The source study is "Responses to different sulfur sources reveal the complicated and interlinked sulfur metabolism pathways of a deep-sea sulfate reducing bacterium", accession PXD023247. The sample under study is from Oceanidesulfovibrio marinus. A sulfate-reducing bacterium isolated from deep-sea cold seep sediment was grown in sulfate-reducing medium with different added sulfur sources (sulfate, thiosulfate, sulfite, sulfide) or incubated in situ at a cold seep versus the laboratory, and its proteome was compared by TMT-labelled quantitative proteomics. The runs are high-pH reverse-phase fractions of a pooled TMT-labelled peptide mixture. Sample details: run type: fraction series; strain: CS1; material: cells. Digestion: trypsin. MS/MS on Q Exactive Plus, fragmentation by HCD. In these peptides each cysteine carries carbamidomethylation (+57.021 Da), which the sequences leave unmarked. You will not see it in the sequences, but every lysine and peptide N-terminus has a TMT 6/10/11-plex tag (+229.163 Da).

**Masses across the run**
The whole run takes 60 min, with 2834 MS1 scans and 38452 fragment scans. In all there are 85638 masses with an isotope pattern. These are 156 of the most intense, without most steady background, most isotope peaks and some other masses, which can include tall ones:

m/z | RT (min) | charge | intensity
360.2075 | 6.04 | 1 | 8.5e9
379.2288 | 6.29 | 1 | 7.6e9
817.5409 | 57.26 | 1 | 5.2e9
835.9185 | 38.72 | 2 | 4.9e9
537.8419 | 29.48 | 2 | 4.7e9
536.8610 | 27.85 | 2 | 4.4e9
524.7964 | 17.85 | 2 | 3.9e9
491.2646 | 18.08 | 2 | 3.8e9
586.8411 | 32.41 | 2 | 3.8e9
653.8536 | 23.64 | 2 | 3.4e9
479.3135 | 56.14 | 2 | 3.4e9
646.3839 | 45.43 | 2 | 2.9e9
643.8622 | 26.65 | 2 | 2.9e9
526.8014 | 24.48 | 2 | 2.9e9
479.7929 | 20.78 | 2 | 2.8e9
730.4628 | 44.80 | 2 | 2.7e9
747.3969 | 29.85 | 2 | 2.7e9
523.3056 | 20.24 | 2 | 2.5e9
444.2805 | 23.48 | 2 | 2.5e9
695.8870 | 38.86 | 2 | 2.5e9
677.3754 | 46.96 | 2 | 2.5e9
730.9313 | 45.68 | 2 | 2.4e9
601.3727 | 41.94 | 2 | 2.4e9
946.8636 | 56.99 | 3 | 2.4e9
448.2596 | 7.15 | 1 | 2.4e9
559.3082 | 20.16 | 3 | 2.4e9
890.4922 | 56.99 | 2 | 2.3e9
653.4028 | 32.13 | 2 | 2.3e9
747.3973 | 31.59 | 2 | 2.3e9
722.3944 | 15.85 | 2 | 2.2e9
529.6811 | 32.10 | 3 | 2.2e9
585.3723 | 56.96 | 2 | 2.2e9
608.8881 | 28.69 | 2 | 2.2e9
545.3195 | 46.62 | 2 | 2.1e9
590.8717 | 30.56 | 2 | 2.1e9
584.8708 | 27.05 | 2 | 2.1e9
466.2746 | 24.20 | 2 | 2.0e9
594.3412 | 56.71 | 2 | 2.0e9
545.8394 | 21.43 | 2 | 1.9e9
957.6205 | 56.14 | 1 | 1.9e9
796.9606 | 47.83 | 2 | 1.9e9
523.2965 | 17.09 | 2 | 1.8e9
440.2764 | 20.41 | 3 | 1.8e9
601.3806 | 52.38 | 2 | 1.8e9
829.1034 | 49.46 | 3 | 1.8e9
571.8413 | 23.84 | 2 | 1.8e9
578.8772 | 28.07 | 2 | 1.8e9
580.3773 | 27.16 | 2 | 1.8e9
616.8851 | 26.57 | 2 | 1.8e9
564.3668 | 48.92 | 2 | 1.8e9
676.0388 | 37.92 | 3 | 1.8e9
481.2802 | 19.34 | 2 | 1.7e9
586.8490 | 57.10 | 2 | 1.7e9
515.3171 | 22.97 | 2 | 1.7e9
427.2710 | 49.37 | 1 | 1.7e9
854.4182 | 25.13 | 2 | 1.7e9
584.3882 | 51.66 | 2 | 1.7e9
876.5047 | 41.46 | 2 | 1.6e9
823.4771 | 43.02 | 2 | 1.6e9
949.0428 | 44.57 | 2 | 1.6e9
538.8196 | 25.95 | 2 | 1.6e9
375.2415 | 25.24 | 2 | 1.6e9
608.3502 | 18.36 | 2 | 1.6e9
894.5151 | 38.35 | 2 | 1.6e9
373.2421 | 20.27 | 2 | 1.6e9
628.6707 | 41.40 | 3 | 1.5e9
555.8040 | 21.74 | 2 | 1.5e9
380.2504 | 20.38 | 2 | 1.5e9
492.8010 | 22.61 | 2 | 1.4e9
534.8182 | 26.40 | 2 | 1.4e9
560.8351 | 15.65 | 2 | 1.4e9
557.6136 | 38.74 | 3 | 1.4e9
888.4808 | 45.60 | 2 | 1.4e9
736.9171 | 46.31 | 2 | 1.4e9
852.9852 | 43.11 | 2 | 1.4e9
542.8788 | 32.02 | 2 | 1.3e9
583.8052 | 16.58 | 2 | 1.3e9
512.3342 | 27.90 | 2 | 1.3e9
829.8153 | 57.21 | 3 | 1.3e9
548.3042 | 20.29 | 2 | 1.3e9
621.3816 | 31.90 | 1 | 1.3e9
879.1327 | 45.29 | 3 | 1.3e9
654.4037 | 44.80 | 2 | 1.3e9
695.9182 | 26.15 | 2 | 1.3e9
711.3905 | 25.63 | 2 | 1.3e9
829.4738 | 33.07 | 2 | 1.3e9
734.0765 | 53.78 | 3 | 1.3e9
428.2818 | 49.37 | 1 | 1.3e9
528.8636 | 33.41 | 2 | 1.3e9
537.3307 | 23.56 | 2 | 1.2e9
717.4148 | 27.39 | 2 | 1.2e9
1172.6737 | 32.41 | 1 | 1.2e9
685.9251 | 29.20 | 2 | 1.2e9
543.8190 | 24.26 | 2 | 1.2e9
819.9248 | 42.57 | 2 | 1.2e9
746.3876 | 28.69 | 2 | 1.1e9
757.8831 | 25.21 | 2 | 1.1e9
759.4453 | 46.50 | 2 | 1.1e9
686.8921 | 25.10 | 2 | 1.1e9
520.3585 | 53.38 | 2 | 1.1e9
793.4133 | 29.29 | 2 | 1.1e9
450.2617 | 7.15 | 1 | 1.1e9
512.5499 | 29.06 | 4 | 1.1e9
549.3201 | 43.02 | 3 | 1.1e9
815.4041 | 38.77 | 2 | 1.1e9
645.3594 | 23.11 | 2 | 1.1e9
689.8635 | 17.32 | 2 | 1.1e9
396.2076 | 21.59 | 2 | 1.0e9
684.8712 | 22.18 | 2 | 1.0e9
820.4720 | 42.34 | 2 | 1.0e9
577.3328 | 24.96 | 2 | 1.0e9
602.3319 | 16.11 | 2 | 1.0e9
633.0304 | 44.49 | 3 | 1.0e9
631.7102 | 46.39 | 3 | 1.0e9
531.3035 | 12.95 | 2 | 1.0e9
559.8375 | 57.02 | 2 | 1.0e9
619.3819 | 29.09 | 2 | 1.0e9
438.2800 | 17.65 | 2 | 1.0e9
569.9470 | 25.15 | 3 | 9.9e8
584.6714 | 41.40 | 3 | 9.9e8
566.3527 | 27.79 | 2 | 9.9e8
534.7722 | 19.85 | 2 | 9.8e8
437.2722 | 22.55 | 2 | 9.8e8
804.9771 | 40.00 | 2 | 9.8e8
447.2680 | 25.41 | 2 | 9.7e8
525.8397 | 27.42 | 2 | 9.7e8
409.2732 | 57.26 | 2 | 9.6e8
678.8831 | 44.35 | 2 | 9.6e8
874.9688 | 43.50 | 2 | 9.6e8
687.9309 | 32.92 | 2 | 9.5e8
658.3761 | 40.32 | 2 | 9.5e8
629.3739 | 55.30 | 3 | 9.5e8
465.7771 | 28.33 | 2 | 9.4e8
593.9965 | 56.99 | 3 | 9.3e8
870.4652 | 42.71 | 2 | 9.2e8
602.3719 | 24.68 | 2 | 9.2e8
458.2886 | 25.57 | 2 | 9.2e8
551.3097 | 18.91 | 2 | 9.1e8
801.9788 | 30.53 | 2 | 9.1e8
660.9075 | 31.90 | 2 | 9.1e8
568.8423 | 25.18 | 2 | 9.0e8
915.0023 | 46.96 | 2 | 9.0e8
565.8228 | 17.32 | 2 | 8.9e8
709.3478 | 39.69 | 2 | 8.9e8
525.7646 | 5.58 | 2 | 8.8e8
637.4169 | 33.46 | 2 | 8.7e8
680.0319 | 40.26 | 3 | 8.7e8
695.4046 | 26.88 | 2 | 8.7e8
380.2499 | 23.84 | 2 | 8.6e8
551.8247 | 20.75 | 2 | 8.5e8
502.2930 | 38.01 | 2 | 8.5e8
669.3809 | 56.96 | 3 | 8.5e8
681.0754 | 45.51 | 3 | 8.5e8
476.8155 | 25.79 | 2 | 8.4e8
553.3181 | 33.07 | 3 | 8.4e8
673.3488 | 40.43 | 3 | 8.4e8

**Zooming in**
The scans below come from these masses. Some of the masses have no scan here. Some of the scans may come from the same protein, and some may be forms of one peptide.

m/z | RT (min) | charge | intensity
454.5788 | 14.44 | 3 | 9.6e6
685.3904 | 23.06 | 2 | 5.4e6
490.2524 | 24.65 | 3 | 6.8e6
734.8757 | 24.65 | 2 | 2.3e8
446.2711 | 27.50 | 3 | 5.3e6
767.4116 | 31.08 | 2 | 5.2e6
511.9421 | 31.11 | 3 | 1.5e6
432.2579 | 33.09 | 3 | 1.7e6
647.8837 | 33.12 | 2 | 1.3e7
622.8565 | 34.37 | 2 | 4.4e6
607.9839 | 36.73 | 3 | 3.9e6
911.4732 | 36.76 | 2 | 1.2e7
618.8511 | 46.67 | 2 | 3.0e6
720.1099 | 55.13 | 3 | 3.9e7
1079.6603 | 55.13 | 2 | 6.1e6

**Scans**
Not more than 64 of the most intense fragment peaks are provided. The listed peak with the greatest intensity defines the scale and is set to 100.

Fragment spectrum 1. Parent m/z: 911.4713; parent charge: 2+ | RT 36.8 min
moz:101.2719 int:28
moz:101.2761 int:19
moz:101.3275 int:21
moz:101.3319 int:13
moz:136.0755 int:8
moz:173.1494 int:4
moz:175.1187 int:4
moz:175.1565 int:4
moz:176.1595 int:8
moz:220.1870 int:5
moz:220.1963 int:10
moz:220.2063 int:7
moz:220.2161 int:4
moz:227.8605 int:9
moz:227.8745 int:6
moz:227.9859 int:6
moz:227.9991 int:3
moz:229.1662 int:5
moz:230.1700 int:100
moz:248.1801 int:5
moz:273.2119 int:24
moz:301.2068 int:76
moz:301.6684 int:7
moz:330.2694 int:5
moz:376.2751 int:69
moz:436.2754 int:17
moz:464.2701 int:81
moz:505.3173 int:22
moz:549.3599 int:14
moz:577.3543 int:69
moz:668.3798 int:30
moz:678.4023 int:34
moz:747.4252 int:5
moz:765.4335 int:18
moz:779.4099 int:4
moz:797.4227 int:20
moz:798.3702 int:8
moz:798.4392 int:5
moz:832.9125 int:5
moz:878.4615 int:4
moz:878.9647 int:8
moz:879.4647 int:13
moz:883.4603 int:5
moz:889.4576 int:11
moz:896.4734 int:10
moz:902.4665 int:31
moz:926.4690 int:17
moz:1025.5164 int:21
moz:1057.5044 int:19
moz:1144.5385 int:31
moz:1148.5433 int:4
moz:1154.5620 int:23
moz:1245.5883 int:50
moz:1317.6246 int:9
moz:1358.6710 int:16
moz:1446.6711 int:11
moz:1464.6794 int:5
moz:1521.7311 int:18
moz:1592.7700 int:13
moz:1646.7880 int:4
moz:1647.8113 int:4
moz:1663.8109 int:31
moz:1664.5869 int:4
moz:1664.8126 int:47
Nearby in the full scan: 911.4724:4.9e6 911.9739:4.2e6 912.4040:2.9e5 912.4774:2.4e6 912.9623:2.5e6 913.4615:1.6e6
Proposed peptide: AYITSMEEYEK
Assignment confidence: very high, 99%
Protein: Acetyl-coenzyme A synthetase (acs, A0ABX6NI47)
Explained peaks: 376.2751 [y1]; 505.3173 [y2]; 668.3798 [y3]; 797.4227 [y4]; 926.4690 [y5]; 1057.5044 [y6]; 1144.5385 [y7]; 1245.5883 [y8]; 1358.6710 [y9]; 1521.7311 [y10]; 301.2068 [b1]; 464.2701 [b2]; 577.3543 [b3]; 678.4023 [b4]; 765.4335 [b5]; 896.4734 [b6]; 1025.5164 [b7]; 1154.5620 [b8]; 1317.6246 [b9]; 1446.6711 [b10]; 779.4099 [y4-H2O]; 747.4252 [b5-H2O]; 878.4615 [b6-H2O]; 273.2119 [a1]; 436.2754 [a2]; 549.3599 [a3]; 902.4665 [precursor-H2O 2+]; 136.0755 [imm Y]; 230.1700 [whole tag]

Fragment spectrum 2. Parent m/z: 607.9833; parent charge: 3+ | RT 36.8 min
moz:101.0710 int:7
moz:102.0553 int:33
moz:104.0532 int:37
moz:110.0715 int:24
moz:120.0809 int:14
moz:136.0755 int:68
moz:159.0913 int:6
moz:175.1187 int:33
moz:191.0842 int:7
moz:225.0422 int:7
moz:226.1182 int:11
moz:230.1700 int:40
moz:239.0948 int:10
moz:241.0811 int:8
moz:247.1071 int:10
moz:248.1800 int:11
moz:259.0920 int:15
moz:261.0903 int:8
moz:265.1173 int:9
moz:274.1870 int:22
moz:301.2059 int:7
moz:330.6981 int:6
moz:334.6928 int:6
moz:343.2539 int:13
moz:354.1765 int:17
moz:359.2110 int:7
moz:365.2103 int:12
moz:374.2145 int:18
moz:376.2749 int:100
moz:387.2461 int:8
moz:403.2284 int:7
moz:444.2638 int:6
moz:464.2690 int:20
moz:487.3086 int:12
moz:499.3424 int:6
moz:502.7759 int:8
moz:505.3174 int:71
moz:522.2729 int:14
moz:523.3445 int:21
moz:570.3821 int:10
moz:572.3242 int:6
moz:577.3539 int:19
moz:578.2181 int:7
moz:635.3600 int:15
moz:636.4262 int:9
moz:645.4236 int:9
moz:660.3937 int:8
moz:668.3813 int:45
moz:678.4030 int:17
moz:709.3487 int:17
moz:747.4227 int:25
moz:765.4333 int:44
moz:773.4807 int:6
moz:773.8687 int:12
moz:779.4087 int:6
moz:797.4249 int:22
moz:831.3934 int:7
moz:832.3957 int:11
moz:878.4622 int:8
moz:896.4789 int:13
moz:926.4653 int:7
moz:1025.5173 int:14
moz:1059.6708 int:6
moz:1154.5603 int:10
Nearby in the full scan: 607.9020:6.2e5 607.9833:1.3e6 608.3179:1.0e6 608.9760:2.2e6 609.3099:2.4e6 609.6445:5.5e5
The same neutral mass as scan 1, at another charge and at about the same time. Shared peaks include scan 1's b6, b7, b8, y1, y2, y3, y4 and y5.
Proposed peptide: AYITSMEEYEK
Assignment confidence: very high, 99%
Protein: Acetyl-coenzyme A synthetase (acs, A0ABX6NI47)
Explained peaks: 376.2749 [y1]; 505.3174 [y2]; 668.3813 [y3]; 334.6928 [y3 2+]; 797.4249 [y4]; 926.4653 [y5]; 301.2059 [b1]; 464.2690 [b2]; 577.3539 [b3]; 678.4030 [b4]; 765.4333 [b5]; 896.4789 [b6]; 1025.5173 [b7]; 1154.5603 [b8]; 487.3086 [y2-H2O]; 779.4087 [y4-H2O]; 660.3937 [b4-H2O]; 747.4227 [b5-H2O]; 878.4622 [b6-H2O]; 241.0811 [int. EE-H2O]; 259.0920 [int. EE]; 261.0903 [int. ME]; 102.0553 [imm E]; 104.0532 [imm M]; 136.0755 [imm Y]; 230.1700 [whole tag]

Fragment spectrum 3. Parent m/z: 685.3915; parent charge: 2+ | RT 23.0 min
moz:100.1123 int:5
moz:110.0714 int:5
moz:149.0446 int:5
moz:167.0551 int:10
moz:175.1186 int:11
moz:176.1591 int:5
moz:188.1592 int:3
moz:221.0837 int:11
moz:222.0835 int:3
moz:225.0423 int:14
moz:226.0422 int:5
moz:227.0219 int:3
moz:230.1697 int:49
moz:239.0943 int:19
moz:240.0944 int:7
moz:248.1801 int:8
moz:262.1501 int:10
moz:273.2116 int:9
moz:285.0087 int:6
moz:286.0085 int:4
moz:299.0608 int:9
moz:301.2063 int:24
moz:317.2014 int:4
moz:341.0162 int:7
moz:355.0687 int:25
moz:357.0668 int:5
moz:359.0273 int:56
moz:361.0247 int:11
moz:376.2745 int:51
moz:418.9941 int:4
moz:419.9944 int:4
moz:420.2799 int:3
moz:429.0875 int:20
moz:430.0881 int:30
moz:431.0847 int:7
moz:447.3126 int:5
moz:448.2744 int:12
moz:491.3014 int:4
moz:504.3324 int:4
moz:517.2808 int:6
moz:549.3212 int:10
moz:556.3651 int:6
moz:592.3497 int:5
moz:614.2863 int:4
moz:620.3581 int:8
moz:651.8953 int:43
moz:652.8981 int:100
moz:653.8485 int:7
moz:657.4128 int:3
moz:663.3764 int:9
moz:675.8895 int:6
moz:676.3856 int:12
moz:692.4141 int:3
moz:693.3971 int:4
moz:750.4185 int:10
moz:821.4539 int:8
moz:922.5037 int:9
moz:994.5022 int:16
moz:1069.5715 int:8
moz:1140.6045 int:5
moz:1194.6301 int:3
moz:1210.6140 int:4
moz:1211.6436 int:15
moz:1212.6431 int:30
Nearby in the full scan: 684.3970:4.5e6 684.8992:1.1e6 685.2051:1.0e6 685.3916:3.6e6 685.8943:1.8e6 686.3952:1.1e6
Proposed peptide: AFTAGTTDK
Assignment confidence: very high, 99%
Protein: histidine kinase (E8L03_18375, A0ABX6NJI4)
Explained peaks: 376.2745 [y1]; 491.3014 [y2]; 592.3497 [y3]; 693.3971 [y4]; 750.4185 [y5]; 821.4539 [y6]; 922.5037 [y7]; 1069.5715 [y8]; 301.2063 [b1]; 448.2744 [b2]; 549.3212 [b3]; 620.3581 [b4]; 994.5022 [b8]; 273.2116 [a1]; 420.2799 [a2]; 676.3856 [precursor-H2O 2+]; 230.1697 [whole tag]

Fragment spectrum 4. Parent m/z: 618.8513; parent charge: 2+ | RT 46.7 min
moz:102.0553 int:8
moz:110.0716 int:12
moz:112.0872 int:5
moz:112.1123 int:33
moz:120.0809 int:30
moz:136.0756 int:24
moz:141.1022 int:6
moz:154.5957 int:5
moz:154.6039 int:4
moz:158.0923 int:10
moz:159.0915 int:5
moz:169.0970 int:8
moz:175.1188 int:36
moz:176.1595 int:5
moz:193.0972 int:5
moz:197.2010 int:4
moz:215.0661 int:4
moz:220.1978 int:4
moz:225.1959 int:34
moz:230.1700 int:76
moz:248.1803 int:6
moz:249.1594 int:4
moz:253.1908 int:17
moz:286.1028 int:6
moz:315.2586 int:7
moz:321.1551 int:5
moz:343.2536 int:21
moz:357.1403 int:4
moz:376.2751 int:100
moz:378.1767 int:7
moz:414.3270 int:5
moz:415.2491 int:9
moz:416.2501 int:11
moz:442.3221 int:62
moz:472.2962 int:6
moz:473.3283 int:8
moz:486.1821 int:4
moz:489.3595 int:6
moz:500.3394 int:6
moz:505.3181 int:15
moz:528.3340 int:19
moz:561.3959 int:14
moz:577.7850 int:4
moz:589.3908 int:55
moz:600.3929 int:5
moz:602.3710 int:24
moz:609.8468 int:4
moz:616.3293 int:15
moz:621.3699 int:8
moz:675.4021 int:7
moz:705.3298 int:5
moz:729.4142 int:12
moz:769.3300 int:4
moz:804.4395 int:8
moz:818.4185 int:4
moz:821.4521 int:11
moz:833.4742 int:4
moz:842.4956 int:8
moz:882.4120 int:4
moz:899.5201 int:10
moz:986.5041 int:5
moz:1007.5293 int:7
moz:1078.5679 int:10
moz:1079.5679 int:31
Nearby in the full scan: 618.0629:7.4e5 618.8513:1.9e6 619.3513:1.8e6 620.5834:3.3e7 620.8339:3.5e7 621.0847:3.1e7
Proposed peptide: WAEILGYR
Assignment confidence: very high, 99%
Protein: histidine kinase (E8L03_18375, A0ABX6NJI4)
Explained peaks: 175.1188 [y1]; 621.3699 [y5]; 821.4521 [y7]; 416.2501 [b1]; 616.3293 [b3]; 729.4142 [b4]; 842.4956 [b5]; 899.5201 [b6]; 158.0923 [y1-NH3]; 321.1551 [y2-NH3]; 378.1767 [y3-NH3]; 609.8468 [precursor-H2O 2+]; 102.0553 [imm E]; 112.0872 [imm R-NH3]; 136.0756 [imm Y]; 159.0915 [imm W]; 230.1700 [whole tag]

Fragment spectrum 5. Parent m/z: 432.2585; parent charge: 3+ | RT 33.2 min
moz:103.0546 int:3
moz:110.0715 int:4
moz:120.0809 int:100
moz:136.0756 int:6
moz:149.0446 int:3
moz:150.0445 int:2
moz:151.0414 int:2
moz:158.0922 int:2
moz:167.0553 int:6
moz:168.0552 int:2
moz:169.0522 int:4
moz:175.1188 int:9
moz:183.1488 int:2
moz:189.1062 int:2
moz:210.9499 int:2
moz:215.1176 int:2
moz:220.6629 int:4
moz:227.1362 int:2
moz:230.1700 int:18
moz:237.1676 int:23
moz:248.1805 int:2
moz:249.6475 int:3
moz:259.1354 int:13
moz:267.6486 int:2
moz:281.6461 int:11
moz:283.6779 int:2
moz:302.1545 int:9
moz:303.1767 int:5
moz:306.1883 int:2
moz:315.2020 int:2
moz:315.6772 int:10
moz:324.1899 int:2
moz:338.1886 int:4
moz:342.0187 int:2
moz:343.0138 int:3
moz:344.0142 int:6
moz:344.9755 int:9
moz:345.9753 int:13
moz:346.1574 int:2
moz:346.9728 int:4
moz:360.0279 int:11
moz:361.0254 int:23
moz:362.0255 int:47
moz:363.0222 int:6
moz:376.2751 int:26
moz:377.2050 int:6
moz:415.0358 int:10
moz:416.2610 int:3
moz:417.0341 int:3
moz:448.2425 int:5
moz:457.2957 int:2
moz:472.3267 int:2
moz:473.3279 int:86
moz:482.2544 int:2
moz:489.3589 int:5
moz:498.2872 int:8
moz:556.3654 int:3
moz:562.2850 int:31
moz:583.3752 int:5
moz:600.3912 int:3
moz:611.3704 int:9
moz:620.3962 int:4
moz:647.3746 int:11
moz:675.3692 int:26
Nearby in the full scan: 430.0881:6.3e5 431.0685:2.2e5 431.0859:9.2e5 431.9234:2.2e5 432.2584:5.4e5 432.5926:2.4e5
Proposed peptide: M(ox)ANIFPK
Assignment confidence: very high, 99%
Protein: Menaquinone biosynthesis decarboxylase (E8L03_19460, A0ABX6NMV2)
Explained peaks: 376.2751 [y1]; 473.3279 [y2]; 237.1676 [y2 2+]; 620.3962 [y3]; 377.2050 [b1]; 448.2425 [b2]; 562.2850 [b3]; 675.3692 [b4]; 498.2872 [b3-CH4SO]; 611.3704 [b4-CH4SO]; 647.3746 [a4]; 120.0809 [imm F]; 230.1700 [whole tag]

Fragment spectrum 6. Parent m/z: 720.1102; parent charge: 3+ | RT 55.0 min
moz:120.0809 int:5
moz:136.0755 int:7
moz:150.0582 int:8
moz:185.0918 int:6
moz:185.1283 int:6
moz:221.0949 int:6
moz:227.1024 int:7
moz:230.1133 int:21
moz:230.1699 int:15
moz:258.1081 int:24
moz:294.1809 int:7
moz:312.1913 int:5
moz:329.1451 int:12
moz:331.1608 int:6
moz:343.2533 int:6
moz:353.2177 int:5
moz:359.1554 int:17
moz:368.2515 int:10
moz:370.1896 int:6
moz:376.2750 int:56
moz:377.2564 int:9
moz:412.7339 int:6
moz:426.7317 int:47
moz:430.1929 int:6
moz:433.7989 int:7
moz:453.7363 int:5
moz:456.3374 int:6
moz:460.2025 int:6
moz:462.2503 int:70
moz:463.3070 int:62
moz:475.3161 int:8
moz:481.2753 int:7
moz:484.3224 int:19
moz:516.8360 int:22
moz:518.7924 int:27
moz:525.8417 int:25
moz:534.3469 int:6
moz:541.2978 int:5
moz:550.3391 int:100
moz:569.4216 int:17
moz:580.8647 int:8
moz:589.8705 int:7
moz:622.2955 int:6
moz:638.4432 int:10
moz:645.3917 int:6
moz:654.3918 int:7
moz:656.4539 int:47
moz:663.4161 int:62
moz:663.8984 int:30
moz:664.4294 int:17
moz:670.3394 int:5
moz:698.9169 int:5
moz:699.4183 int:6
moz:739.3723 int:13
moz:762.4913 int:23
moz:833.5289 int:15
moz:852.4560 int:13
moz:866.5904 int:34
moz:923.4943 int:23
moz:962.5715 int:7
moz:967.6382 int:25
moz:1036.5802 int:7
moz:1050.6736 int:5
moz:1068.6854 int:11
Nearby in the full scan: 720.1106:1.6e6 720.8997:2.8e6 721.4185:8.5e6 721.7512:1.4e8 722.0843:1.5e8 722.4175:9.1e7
Proposed peptide: ILLSPLTTQEAVLSSK
Assignment confidence: very high, 99%
Protein: Fic family protein (E8L03_10890, A0ABX6NKT3)
Explained peaks: 376.2750 [y1]; 463.3070 [y2]; 550.3391 [y3]; 762.4913 [y5]; 833.5289 [y6]; 962.5715 [y7]; 343.2533 [b1]; 456.3374 [b2]; 569.4216 [b3]; 656.4539 [b4]; 866.5904 [b6]; 967.6382 [b7]; 1068.6854 [b8]; 638.4432 [b4-H2O]; 1050.6736 [b8-H2O]; 185.0918 [int. SP]; 230.1133 [int. TQ]; 258.1081 [int. QE]; 294.1809 [int. PLT-H2O]; 312.1913 [int. PLT]; 329.1451 [int. QEA]; 331.1608 [int. TTQ]; 359.1554 [int. TQE]; 430.1929 [int. TQEA]; 460.2025 [int. TTQE]; 541.2978 [int. PLTTQ]; 670.3394 [int. PLTTQE]; 230.1699 [whole tag]

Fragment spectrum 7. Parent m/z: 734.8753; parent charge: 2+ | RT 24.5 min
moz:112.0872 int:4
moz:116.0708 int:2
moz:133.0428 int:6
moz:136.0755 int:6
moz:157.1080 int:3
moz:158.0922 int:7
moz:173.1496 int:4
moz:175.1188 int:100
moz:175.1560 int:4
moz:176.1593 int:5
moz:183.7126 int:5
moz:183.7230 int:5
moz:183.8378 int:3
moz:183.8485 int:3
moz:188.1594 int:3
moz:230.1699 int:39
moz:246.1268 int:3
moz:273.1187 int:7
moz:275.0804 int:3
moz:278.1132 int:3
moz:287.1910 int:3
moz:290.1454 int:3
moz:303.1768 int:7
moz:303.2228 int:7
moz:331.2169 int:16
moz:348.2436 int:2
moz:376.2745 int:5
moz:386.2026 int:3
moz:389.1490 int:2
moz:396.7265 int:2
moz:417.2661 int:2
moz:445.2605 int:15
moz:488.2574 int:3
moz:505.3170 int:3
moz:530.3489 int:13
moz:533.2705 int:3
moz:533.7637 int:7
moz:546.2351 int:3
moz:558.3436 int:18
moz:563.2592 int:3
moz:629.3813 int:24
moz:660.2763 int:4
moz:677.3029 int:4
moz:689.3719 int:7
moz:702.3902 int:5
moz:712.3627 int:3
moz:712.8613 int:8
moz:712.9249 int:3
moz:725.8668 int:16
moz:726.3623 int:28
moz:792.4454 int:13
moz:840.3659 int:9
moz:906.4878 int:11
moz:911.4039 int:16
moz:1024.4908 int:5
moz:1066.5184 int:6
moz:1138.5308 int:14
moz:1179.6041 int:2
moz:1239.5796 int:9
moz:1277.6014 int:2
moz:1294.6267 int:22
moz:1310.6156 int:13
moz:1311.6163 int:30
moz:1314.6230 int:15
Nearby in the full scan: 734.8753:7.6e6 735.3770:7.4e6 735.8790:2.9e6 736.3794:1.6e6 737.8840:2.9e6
Proposed peptide: TNIAYNCLDR
Assignment confidence: very high, 99%
Protein: Acetyl-coenzyme A synthetase (acs, A0ABX6NI47)
Explained peaks: 175.1188 [y1]; 290.1454 [y2]; 563.2592 [y4]; 677.3029 [y5]; 840.3659 [y6]; 911.4039 [y7]; 1024.4908 [y8]; 1138.5308 [y9]; 331.2169 [b1]; 445.2605 [b2]; 558.3436 [b3]; 629.3813 [b4]; 792.4454 [b5]; 906.4878 [b6]; 1066.5184 [b7]; 1179.6041 [b8]; 1294.6267 [b9]; 157.1080 [y1-H2O]; 158.0922 [y1-NH3]; 273.1187 [y2-NH3]; 386.2026 [y3-NH3]; 546.2351 [y4-NH3]; 660.2763 [y5-NH3]; 1277.6014 [b9-NH3]; 303.2228 [a1]; 417.2661 [a2]; 530.3489 [a3]; 725.8668 [precursor-H2O 2+]; 726.3623 [precursor-NH3 2+]; 275.0804 [int. NC]; 278.1132 [int. YN]; 389.1490 [int. CLD]; 112.0872 [imm R-NH3]; 133.0428 [imm C(cam)]; 136.0755 [imm Y]; 230.1699 [whole tag]

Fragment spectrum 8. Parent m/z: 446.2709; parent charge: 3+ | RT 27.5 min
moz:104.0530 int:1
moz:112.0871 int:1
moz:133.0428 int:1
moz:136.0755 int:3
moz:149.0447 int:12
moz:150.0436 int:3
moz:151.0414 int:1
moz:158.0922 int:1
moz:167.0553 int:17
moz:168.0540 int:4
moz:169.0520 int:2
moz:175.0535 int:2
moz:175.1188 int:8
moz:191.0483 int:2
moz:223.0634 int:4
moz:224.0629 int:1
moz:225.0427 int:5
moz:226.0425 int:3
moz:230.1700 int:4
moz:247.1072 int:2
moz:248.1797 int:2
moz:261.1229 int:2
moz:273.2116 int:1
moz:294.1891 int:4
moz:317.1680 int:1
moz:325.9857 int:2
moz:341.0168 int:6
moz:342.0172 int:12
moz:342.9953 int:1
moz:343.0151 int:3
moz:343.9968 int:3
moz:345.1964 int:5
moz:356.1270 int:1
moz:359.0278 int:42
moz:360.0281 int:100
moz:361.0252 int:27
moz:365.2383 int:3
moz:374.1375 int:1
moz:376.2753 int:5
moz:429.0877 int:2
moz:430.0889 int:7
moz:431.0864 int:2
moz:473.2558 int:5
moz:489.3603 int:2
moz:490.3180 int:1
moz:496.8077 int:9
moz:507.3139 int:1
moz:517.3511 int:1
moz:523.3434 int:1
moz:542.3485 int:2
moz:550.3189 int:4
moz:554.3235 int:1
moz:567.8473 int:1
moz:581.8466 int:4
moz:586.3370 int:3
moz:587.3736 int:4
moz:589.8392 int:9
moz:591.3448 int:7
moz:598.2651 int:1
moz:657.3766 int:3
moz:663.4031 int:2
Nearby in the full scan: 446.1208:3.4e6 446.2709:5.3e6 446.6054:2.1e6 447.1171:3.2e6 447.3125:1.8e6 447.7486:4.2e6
Proposed peptide: DLQDFIK
Assignment confidence: low, 45%
Protein: Menaquinone biosynthesis decarboxylase (E8L03_19460, A0ABX6NMV2), if the peptide is right
Explained peaks: 376.2753 [y1]; 489.3603 [y2]; 496.8077 [y6 2+]; 345.1964 [b1]; 586.3370 [b3]; 230.1700 [whole tag]

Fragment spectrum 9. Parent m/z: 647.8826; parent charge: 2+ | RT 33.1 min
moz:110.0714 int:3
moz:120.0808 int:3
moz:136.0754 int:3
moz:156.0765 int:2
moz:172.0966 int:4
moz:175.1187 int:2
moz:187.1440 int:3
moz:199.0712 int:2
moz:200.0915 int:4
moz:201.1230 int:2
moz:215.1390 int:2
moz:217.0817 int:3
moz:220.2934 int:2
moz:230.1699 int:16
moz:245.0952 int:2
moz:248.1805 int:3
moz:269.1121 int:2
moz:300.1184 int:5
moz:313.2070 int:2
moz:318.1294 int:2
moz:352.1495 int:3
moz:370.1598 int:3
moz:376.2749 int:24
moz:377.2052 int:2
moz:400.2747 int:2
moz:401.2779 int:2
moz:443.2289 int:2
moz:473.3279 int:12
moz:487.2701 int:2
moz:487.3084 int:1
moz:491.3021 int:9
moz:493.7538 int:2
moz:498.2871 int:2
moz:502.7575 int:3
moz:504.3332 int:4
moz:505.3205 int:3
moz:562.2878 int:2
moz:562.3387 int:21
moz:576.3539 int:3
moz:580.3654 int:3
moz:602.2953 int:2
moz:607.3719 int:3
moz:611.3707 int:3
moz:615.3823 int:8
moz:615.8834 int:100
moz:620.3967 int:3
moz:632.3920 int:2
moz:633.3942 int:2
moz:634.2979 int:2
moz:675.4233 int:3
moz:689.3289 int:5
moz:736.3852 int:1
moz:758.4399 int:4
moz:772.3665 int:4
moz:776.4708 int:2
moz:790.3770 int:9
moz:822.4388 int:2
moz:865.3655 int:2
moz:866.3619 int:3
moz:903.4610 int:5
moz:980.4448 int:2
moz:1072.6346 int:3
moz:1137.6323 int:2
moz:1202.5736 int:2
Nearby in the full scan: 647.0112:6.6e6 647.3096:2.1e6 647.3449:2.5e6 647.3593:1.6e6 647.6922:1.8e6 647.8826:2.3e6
The same neutral mass as scan 5, in a different charge state and at about the same time. Recurring here: scan 5's b1, b3, y1, y2 and y3.
Proposed peptide: M(ox)ANIFPK
Assignment confidence: high, 90%
Protein: Menaquinone biosynthesis decarboxylase (E8L03_19460, A0ABX6NMV2)
Explained peaks: 376.2749 [y1]; 473.3279 [y2]; 620.3967 [y3]; 377.2052 [b1]; 562.2878 [b3]; 822.4388 [b5]; 498.2871 [b3-CH4SO]; 611.3707 [b4-CH4SO]; 758.4399 [b5-CH4SO]; 615.8834 [precursor-CH4SO 2+]; 120.0808 [imm F]; 230.1699 [whole tag]

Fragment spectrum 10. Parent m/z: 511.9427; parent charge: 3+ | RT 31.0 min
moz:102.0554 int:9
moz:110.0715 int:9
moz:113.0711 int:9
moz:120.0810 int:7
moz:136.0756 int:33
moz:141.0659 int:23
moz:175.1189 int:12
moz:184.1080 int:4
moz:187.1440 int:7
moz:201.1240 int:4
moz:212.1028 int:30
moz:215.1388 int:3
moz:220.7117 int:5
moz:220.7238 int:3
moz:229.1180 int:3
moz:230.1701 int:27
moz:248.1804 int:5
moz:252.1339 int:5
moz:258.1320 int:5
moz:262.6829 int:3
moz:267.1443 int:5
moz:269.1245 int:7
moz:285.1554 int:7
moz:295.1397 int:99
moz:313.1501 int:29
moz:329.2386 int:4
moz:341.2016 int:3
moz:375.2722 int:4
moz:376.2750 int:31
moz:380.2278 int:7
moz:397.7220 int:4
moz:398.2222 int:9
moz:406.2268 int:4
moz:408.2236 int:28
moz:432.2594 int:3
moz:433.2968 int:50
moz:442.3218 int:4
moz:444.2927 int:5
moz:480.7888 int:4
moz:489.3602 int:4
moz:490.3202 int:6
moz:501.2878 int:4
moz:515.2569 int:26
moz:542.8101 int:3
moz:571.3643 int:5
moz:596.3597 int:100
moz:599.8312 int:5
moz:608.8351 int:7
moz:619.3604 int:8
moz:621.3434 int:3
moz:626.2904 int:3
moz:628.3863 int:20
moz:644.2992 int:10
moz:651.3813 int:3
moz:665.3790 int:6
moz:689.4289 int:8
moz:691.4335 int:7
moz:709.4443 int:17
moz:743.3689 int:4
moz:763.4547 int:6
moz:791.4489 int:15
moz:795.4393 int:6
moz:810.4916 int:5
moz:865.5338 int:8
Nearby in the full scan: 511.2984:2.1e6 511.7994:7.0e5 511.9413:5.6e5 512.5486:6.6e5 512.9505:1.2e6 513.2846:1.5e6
Proposed peptide: VLEGYVEPNER
Assignment confidence: very high, 99%
Protein: Menaquinone biosynthesis decarboxylase (E8L03_19460, A0ABX6NMV2)
Explained peaks: 175.1189 [y1]; 515.2569 [y4]; 258.1320 [y4 2+]; 644.2992 [y5]; 743.3689 [y6]; 329.2386 [b1]; 442.3218 [b2]; 571.3643 [b3]; 628.3863 [b4]; 791.4489 [b5]; 626.2904 [y5-H2O]; 763.4547 [a5]; 102.0554 [imm E]; 136.0756 [imm Y]; 230.1701 [whole tag]

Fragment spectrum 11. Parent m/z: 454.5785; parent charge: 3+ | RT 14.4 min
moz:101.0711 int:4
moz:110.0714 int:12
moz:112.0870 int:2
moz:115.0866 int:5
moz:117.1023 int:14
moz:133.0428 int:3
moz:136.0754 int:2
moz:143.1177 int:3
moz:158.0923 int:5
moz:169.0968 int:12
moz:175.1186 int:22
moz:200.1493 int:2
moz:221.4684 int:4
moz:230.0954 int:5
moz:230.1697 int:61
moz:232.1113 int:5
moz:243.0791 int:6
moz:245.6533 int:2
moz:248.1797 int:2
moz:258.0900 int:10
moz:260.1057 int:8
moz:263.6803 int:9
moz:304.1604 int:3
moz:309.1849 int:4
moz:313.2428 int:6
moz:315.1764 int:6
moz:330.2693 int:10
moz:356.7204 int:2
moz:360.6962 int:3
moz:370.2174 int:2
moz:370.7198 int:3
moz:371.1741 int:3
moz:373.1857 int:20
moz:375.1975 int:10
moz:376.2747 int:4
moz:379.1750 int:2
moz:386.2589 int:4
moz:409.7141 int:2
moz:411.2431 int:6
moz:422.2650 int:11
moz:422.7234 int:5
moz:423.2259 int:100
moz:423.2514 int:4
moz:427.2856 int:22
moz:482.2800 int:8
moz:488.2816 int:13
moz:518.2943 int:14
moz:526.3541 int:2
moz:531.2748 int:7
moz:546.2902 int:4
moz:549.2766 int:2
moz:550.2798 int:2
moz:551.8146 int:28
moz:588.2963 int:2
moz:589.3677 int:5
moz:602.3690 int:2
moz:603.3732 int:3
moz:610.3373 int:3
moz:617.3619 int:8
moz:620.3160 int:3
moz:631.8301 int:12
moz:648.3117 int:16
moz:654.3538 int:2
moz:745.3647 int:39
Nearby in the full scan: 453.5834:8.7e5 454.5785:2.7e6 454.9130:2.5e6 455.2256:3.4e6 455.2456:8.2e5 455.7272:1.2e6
Proposed peptide: none found

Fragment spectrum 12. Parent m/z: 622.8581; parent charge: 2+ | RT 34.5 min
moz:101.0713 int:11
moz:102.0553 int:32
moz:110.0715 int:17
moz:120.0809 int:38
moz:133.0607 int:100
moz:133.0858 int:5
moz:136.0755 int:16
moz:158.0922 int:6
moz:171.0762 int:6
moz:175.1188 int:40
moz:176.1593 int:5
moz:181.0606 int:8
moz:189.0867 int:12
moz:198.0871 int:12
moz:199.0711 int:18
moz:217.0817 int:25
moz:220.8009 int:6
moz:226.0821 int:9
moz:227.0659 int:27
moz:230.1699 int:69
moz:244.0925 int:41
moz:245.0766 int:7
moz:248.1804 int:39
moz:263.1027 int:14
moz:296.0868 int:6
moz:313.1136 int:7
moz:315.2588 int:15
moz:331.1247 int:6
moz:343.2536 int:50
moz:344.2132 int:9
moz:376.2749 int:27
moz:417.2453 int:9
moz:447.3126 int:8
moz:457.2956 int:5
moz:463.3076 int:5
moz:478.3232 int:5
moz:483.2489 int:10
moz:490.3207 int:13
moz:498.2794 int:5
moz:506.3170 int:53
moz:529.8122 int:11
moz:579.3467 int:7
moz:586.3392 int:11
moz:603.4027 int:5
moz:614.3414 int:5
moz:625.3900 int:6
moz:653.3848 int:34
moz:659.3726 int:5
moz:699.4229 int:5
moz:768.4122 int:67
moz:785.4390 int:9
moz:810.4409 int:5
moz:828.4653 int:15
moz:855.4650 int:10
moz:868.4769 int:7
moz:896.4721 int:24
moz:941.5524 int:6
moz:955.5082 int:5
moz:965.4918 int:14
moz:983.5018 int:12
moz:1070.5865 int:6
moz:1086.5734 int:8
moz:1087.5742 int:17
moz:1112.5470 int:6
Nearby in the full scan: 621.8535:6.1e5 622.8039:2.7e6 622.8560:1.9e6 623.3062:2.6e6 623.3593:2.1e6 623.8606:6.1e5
Proposed peptide: NIELELER
Assignment confidence: high, 90%
Protein: histidine kinase (E8L03_18375, A0ABX6NJI4)
Explained peaks: 175.1188 [y1]; 417.2453 [y3]; 659.3726 [y5]; 344.2132 [b1]; 457.2956 [b2]; 586.3392 [b3]; 699.4229 [b4]; 828.4653 [b5]; 941.5524 [b6]; 1070.5865 [b7]; 158.0922 [y1-NH3]; 614.3414 [precursor-NH3 2+]; 102.0553 [imm E]; 230.1699 [whole tag]

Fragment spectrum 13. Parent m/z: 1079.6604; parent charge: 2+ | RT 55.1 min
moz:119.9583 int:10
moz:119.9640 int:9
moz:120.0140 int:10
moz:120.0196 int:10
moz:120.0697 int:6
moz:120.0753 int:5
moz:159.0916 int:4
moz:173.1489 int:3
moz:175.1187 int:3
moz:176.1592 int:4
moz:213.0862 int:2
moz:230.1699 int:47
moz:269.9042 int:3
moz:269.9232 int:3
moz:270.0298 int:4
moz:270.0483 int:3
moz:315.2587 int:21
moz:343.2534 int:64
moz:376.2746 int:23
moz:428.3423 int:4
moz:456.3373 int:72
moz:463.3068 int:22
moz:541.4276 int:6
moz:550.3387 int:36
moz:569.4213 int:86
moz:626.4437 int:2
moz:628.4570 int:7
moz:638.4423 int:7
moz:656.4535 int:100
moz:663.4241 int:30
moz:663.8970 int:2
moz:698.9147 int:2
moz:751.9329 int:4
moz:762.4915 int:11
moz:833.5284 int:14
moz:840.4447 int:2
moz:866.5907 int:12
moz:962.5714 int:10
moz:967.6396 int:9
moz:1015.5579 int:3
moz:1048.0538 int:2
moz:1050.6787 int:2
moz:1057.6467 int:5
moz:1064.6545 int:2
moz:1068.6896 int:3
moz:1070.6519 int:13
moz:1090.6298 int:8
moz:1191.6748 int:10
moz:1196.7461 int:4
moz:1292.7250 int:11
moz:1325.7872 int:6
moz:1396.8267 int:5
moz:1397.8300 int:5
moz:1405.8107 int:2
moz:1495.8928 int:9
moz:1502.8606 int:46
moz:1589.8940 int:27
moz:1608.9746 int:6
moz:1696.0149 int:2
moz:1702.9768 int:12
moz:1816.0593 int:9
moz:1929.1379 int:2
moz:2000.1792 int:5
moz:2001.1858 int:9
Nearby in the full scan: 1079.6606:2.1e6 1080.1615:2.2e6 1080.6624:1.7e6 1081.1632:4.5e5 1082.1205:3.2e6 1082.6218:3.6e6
The same neutral mass as scan 6, at another charge and at about the same time. Recurring here: that scan's b7, b8, y1, y2, y3, y5, y6 and y7.
Proposed peptide: ILLSPLTTQEAVLSSK
Assignment confidence: very high, 99%
Protein: Fic family protein (E8L03_10890, A0ABX6NKT3)
Explained peaks: 376.2746 [y1]; 463.3068 [y2]; 550.3387 [y3]; 663.4241 [y4]; 762.4915 [y5]; 833.5284 [y6]; 962.5714 [y7]; 1090.6298 [y8]; 1191.6748 [y9]; 1292.7250 [y10]; 1405.8107 [y11]; 1502.8606 [y12]; 751.9329 [y12 2+]; 1589.8940 [y13]; 1702.9768 [y14]; 1816.0593 [y15]; 343.2534 [b1]; 456.3373 [b2]; 569.4213 [b3]; 656.4535 [b4]; 866.5907 [b6]; 967.6396 [b7]; 1068.6896 [b8]; 1196.7461 [b9]; 1325.7872 [b10]; 1396.8267 [b11]; 1495.8928 [b12]; 1608.9746 [b13]; 1696.0149 [b14]; 638.4423 [b4-H2O]; 1050.6787 [b8-H2O]; 315.2587 [a1]; 428.3423 [a2]; 541.4276 [a3]; 628.4570 [a4]; 1070.6519 [precursor-H2O 2+]; 230.1699 [whole tag]; 1397.8300 [b11 isotope]

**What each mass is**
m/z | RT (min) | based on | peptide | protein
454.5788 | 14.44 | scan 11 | unknown | -
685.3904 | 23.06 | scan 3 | AFTAGTTDK | histidine kinase (A0ABX6NJI4)
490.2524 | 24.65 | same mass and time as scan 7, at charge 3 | TNIAYNCLDR | acs
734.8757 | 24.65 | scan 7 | TNIAYNCLDR | acs
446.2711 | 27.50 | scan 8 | DLQDFIK (only a guess) | Menaquinone biosynthesis decarboxylase (A0ABX6NMV2), if the peptide is right
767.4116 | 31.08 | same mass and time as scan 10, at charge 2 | VLEGYVEPNER | Menaquinone biosynthesis decarboxylase (A0ABX6NMV2)
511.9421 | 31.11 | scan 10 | VLEGYVEPNER | Menaquinone biosynthesis decarboxylase (A0ABX6NMV2)
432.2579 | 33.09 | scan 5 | M(ox)ANIFPK | Menaquinone biosynthesis decarboxylase (A0ABX6NMV2)
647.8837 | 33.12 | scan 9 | M(ox)ANIFPK | Menaquinone biosynthesis decarboxylase (A0ABX6NMV2)
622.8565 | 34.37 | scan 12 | NIELELER | histidine kinase (A0ABX6NJI4)
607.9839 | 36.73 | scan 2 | AYITSMEEYEK | acs
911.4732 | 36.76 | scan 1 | AYITSMEEYEK | acs
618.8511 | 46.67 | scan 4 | WAEILGYR | histidine kinase (A0ABX6NJI4)
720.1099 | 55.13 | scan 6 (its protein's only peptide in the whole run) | ILLSPLTTQEAVLSSK | Fic family protein (A0ABX6NKT3) (rests on one peptide)
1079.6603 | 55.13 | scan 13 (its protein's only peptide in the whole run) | ILLSPLTTQEAVLSSK | Fic family protein (A0ABX6NKT3) (rests on one peptide)

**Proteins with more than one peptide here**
- Scans 1, 2 and 7: 2 peptides of Acetyl-coenzyme A synthetase (acs, A0ABX6NI47). These scans cover residues 26-36 and 84-93 of its 663 residues.
- Scans 3, 4 and 12: 3 peptides of histidine kinase (E8L03_18375, A0ABX6NJI4). These scans cover residues 561-568, 600-608 and 655-662 of its 1317 residues.
- Scans 5, 9 and 10: 2 peptides of Menaquinone biosynthesis decarboxylase (E8L03_19460, A0ABX6NMV2). These scans cover residues 111-117 and 264-274 of its 495 residues. Scan 8 may belong here too.